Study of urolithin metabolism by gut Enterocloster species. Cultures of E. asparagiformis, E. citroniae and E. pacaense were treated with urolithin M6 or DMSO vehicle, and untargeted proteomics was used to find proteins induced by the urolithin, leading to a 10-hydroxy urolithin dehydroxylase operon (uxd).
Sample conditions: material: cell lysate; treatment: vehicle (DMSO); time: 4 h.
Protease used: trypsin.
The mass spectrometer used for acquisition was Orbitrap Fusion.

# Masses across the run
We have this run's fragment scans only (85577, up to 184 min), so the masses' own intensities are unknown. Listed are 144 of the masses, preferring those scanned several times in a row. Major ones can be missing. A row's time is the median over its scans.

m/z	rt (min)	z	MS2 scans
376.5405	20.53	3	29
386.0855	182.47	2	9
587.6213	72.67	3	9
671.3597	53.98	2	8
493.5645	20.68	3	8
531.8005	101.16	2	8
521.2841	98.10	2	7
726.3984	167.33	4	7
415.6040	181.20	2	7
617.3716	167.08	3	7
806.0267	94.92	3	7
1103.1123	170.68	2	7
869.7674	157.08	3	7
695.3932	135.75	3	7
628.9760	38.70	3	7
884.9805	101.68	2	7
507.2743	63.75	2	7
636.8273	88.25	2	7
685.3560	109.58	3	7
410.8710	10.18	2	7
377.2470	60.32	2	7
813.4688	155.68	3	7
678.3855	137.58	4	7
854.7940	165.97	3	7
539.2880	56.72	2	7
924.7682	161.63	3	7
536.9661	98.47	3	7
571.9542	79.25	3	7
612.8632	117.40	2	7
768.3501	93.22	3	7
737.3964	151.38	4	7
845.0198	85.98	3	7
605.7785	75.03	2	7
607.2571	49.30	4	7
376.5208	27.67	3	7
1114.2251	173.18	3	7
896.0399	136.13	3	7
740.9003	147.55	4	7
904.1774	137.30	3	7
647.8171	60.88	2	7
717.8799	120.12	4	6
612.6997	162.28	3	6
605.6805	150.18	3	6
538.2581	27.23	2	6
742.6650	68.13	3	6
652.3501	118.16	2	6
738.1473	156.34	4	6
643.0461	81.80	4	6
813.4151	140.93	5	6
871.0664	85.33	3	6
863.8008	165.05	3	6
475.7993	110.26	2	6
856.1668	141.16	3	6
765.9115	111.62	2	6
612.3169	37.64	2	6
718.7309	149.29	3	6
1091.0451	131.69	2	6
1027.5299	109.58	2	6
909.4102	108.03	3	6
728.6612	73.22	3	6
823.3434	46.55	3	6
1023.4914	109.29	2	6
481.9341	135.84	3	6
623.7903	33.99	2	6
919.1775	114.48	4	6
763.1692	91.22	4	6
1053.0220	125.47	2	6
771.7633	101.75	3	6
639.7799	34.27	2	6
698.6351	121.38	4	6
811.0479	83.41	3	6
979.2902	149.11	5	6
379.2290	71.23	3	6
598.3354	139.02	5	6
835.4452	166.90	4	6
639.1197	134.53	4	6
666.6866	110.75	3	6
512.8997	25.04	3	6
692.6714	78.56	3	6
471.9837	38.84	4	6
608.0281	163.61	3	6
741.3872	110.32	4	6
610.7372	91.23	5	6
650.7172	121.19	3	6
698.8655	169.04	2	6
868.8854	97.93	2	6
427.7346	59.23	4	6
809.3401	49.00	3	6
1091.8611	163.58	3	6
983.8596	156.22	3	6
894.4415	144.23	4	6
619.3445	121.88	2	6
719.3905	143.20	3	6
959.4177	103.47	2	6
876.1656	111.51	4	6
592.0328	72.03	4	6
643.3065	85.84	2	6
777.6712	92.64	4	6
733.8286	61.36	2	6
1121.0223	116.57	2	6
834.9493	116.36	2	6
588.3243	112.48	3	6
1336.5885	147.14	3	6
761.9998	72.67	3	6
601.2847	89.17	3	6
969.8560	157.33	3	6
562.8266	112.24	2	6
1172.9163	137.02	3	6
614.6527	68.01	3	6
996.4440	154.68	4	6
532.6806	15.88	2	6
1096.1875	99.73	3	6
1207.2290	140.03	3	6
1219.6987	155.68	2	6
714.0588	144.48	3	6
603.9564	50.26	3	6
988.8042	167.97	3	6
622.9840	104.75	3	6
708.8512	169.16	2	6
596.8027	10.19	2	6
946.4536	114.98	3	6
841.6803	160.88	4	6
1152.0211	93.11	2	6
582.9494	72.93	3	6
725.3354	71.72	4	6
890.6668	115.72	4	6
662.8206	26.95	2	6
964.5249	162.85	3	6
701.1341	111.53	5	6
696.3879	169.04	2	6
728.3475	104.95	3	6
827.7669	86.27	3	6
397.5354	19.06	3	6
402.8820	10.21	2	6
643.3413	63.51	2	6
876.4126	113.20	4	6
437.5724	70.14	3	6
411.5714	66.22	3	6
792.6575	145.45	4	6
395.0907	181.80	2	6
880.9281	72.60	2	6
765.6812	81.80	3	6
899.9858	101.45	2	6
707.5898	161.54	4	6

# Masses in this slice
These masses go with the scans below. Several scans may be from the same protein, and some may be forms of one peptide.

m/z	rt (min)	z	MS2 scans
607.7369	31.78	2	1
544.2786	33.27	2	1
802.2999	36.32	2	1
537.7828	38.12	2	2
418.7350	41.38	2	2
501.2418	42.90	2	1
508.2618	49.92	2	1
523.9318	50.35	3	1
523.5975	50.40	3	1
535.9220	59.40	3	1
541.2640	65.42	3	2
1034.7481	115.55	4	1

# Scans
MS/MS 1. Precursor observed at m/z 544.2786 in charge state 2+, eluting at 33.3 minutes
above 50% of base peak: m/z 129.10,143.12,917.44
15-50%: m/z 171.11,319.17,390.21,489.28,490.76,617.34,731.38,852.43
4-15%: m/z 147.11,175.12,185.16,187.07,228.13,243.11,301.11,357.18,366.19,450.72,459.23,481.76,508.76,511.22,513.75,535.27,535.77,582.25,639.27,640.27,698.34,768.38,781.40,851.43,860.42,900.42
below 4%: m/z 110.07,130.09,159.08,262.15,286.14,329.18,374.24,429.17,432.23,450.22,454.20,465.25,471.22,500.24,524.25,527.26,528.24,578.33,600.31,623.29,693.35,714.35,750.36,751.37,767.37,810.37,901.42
Labelled peaks:
| m/z | ion |
|---|---|
| 143.12 | a2+ |
| 159.08 | GE-CO internal |
| 171.11 | b2+ |
| 175.12 | y1+ |
| 187.07 | GE internal |
| 228.13 | b3+ |
| 243.11 | NQ internal |
| 262.15 | y2+ |
| 286.14 | VGE internal |
| 301.11 | GEN internal |
| 319.17 | y3+ |
| 329.18 | a4+ |
| 357.18 | b4+ |
| 366.19 | y7++ |
| 390.21 | y4+ |
| 429.17 | GENQ internal |
| 450.22 | y9-H2O++ |
| 454.20 | b5-NH3+ |
| 459.23 | y9++ |
| 471.22 | b5+ |
| 489.28 | y5+ |
| 500.24 | y10-NH3++ |
| 508.76 | y10++ |
| 535.27 | p-H2O++ |
| 535.77 | p-NH3++ |
| 582.25 | b6-NH3+ |
| 600.31 | y6-NH3+ |
| 617.34 | y6+ |
| 698.34 | b7+ |
| 714.35 | y7-NH3+ |
| 731.38 | y7+ |
| 751.37 | b8-H2O+ |
| 860.42 | y8+ |
| 900.42 | y9-NH3+ |
| 917.44 | y9+ |
Putative peptide: AVGENQVAGSR (99%)

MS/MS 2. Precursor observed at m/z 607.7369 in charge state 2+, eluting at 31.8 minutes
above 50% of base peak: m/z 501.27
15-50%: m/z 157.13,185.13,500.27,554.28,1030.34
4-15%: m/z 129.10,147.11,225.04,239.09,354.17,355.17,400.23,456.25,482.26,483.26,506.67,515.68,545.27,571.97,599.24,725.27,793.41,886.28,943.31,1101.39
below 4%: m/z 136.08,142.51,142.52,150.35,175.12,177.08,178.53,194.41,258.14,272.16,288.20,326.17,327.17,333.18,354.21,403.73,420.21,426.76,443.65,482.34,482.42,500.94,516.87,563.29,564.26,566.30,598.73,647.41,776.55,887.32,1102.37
Labelled peaks:
| m/z | ion |
|---|---|
| 129.10 | y1-H2O+ |
| 147.11 | y1+ |
| 157.13 | a2+ |
| 185.13 | b2+ |
| 258.14 | y2-H2O+ |
| 272.16 | b3+ |
| 333.18 | y3+ |
| 420.21 | y4+ |
| 443.65 | y8++ |
| 506.67 | y10-H2O++ |
| 515.68 | y10++ |
| 564.26 | y6+ |
| 598.73 | p-H2O++ |
| 599.24 | p-H2O++ isotope |
| 725.27 | y7+ |
| 886.28 | y8+ |
| 943.31 | y9+ |
| 1030.34 | y10+ |
| 1101.39 | y11+ |
Putative peptide: LASGC[+58.0055]C[+58.0055]GSSGEK (90%)

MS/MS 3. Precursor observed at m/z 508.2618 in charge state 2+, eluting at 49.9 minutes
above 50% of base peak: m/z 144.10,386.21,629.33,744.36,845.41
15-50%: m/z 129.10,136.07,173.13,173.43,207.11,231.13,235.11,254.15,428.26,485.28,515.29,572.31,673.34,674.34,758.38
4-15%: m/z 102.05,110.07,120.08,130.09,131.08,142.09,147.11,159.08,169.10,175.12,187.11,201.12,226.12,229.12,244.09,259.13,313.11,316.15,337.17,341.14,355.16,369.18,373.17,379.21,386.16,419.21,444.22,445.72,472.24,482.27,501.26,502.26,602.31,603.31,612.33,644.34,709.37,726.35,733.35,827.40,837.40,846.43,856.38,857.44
Labelled peaks:
| m/z | ion |
|---|---|
| 131.08 | a2+ |
| 159.08 | b2+ |
| 175.12 | y1+ |
| 254.15 | b3-H2O+ |
| 316.15 | SID internal |
| 373.17 | SIDG internal |
| 386.21 | y4+ |
| 485.28 | y5+ |
| 572.31 | y6+ |
| 629.33 | y7+ |
| 726.35 | y8-H2O+ |
| 744.36 | y8+ |
| 857.44 | y9+ |
Putative peptide: ASIDGSVPGGR (99%)

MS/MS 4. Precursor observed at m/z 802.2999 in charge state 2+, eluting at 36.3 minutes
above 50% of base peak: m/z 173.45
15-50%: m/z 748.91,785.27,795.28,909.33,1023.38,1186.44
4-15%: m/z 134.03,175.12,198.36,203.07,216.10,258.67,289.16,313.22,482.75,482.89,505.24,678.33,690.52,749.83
Labelled peaks:
| m/z | ion |
|---|---|
| 175.12 | y1+ |
| 203.07 | b2+ |
| 289.16 | y2+ |
| 505.24 | y4+ |
| 795.28 | y6+ |
| 909.33 | y7+ |
| 1023.38 | y8+ |
| 1186.44 | y9+ |
Putative peptide: SDTNYNNC[+58.0055]ESENR (90%)

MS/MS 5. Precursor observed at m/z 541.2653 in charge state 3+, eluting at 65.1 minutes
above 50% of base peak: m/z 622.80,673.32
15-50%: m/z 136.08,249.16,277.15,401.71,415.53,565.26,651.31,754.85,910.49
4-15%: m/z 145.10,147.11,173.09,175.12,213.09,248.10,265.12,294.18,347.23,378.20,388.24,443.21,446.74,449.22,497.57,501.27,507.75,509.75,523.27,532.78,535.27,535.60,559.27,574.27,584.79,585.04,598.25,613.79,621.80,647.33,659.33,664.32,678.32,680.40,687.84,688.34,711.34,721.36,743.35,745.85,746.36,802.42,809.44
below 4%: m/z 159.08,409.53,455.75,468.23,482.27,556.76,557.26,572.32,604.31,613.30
Labelled peaks:
| m/z | ion |
|---|---|
| 136.08 | Y immonium |
| 175.12 | y1+ |
| 249.16 | a2+ |
| 265.12 | YT internal |
| 277.15 | b2+ |
| 378.20 | b3+ |
| 388.24 | y3+ |
| 401.71 | y7++ |
| 415.53 | y11+++ |
| 449.22 | y12+++ |
| 509.75 | y9++ |
| 535.27 | p-H2O+++ |
| 535.60 | p-H2O+++ isotope |
| 565.26 | y10-H2O++ |
| 574.27 | y10++ |
| 613.79 | y11-H2O++ |
| 622.80 | y11++ |
| 664.32 | y12-H2O++ |
| 673.32 | y12++ |
| 745.85 | y13-H2O++ |
| 754.85 | y13++ |
| 802.42 | y7+ |
Putative peptide: IYTPETDLGEDRGR (99%)

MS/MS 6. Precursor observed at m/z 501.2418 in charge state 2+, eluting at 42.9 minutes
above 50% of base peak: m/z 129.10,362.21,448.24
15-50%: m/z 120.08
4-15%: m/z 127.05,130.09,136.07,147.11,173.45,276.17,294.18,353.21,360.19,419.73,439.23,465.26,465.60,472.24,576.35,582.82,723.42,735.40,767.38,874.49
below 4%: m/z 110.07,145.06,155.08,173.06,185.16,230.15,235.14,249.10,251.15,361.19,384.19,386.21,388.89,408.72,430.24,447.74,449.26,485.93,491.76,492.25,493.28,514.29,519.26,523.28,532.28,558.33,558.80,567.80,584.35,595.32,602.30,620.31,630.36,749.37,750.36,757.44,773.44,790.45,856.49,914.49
Labelled peaks: none made
Putative peptide: unknown

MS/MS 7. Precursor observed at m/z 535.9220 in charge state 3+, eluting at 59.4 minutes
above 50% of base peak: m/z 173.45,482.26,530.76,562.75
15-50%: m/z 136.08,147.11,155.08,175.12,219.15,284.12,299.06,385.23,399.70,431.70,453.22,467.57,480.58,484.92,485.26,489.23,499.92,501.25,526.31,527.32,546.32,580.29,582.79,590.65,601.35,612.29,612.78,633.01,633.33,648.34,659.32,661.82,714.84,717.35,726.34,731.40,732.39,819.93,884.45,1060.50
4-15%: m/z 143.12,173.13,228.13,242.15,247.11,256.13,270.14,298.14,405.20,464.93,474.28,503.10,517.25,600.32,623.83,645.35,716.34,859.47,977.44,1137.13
Labelled peaks:
| m/z | ion |
|---|---|
| 147.11 | y1+ |
| 155.08 | b2+ |
| 256.13 | a3+ |
| 284.12 | b3+ |
| 431.70 | y8++ |
| 474.28 | y4+ |
| 482.26 | b5+ |
| 562.75 | y10++ |
| 612.29 | y11++ |
| 661.82 | y12++ |
| 717.35 | y13-H2O++ |
| 726.34 | y13++ |
| 977.44 | y9+ |
Putative peptide: GPEVVFDSGEDGNRK (99%)

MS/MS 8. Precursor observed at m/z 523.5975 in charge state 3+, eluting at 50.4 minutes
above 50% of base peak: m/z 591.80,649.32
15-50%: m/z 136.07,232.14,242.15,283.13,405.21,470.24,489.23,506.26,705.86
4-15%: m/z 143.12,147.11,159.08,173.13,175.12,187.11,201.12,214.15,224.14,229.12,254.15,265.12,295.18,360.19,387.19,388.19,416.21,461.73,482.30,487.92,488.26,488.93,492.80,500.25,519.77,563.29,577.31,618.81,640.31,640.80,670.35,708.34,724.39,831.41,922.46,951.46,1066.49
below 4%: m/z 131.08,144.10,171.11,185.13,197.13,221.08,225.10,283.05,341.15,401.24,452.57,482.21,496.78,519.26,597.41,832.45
Labelled peaks:
| m/z | ion |
|---|---|
| 131.08 | a2+ |
| 159.08 | b2+ |
| 173.13 | SI-CO internal |
| 175.12 | y1+ |
| 187.11 | SV internal |
| 197.13 | VP internal |
| 201.12 | SI internal |
| 229.12 | ID internal |
| 232.14 | y2+ |
| 254.15 | b3-H2O+ |
| 341.15 | GPAD internal |
| 461.73 | y10-NH3++ |
| 470.24 | y10++ |
| 519.26 | b12-NH3++ |
| 519.77 | y11++ |
| 563.29 | y12++ |
| 591.80 | y13++ |
| 640.31 | y14-H2O++ |
| 640.80 | y14-NH3++ |
| 649.32 | y14++ |
| 705.86 | y15++ |
| 922.46 | y10-NH3+ |
Putative peptide: ASIDGSVPGGRGPADGR (99%)

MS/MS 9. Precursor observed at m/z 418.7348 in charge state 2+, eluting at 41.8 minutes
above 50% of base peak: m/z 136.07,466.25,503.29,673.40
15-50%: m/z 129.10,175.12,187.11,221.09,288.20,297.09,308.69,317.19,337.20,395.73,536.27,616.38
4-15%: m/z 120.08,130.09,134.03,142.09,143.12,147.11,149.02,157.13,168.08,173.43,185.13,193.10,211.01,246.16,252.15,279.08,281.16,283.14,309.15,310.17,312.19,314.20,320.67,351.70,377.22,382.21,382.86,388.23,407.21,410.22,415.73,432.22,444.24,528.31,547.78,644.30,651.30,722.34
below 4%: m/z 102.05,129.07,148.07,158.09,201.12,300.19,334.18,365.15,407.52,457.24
Labelled peaks: none made
Putative peptide: not identified

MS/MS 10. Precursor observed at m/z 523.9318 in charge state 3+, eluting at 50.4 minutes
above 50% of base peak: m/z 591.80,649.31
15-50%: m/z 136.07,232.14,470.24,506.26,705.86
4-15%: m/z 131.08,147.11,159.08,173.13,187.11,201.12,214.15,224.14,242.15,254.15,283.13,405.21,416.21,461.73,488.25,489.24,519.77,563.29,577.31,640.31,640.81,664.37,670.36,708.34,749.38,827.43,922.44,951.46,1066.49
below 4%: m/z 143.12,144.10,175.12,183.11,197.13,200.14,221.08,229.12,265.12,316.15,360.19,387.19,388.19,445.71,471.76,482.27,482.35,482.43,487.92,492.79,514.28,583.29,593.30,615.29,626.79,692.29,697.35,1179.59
Labelled peaks:
| m/z | ion |
|---|---|
| 131.08 | a2+ |
| 159.08 | b2+ |
| 173.13 | SI-CO internal |
| 175.12 | y1+ |
| 183.11 | SI-H2O internal |
| 187.11 | SV internal |
| 197.13 | VP internal |
| 201.12 | SI internal |
| 229.12 | ID internal |
| 232.14 | y2+ |
| 254.15 | b3-H2O+ |
| 316.15 | SID internal |
| 461.73 | y10-NH3++ |
| 470.24 | y10++ |
| 519.77 | y11++ |
| 563.29 | y12++ |
| 583.29 | y13-NH3++ |
| 591.80 | y13++ |
| 640.31 | y14-H2O++ |
| 640.81 | y14-NH3++ |
| 649.31 | y14++ |
| 697.35 | y15-NH3++ |
| 705.86 | y15++ |
| 749.38 | y16++ |
| 922.44 | y10-NH3+ |
Putative peptide: ASIDGSVPGGRGPADGR at M+1 (99%)

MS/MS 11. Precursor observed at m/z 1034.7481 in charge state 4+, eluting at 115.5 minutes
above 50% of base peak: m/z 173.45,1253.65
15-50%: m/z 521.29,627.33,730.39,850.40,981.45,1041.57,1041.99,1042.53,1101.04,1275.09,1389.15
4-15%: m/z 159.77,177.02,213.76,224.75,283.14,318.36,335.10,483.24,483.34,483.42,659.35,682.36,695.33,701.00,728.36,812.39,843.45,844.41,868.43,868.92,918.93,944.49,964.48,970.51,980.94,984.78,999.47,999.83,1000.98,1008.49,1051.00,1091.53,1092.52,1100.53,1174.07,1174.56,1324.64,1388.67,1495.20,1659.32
Labelled peaks: none made
Putative peptide: none found

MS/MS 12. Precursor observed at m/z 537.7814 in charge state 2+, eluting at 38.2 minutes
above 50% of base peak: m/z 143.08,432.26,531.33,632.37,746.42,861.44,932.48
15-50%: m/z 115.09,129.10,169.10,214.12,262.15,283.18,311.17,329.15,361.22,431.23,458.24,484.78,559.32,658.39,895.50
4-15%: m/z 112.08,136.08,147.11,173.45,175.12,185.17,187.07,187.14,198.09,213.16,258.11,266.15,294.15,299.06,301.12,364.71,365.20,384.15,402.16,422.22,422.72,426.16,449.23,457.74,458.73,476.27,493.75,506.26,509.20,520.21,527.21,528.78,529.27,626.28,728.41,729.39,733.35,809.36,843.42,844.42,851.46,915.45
Labelled peaks:
| m/z | ion |
|---|---|
| 115.09 | a2+ |
| 143.08 | b2+ |
| 175.12 | y1+ |
| 187.07 | AD internal |
| 214.12 | b3+ |
| 258.11 | AAD internal |
| 262.15 | y2+ |
| 301.12 | ADN internal |
| 329.15 | b4+ |
| 361.22 | y3+ |
| 364.71 | y7-H2O++ |
| 402.16 | ADNT internal |
| 422.22 | y8-H2O++ |
| 422.72 | y8-NH3++ |
| 426.16 | b5-NH3+ |
| 431.23 | y8++ |
| 432.26 | y4+ |
| 457.74 | y9-H2O++ |
| 493.75 | y10-NH3++ |
| 527.21 | b6-NH3+ |
| 528.78 | p-H2O++ |
| 531.33 | y5+ |
| 626.28 | b7-NH3+ |
| 632.37 | y6+ |
| 728.41 | y7-H2O+ |
| 729.39 | y7-NH3+ |
| 746.42 | y7+ |
| 844.42 | y8-NH3+ |
| 861.44 | y8+ |
| 915.45 | y9-NH3+ |
| 932.48 | y9+ |
Putative peptide: AAADNTVAVSR (99%)

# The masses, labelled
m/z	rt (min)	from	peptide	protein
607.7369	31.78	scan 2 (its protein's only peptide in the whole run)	LASGC[+58.0055]C[+58.0055]GSSGEK	ATPase P (A0AA41FC86) (rests on one peptide)
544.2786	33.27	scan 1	AVGENQVAGSR	LCP family protein (A0ABV1DAG0)
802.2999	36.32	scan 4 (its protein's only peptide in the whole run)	SDTNYNNC[+58.0055]ESENR	DUF4489 domain-containing protein (A0A3E2VBS2) (rests on one peptide)
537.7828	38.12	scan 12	AAADNTVAVSR	LCP family protein (A0ABV1DAG0)
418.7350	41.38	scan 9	unknown	-
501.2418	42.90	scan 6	unknown	-
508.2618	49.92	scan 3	ASIDGSVPGGR	LCP family protein (A0ABV1DAG0)
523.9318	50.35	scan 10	ASIDGSVPGGRGPADGR at M+1	LCP family protein (A0ABV1DAG0)
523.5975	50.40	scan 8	ASIDGSVPGGRGPADGR	LCP family protein (A0ABV1DAG0)
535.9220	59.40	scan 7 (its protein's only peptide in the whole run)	GPEVVFDSGEDGNRK	hflK (rests on one peptide)
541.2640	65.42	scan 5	IYTPETDLGEDRGR	LCP family protein (A0ABV1DAG0)
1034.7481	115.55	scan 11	unknown	-

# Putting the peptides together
- Scans 1, 3, 5, 8, 10 and 12: 5 peptides of LCP family protein (WMQ36_20565, A0ABV1DAG0, Enterocloster hominis). These scans cover residues 159-169, 250-266, 294-304 and 325-338 of its 926 residues.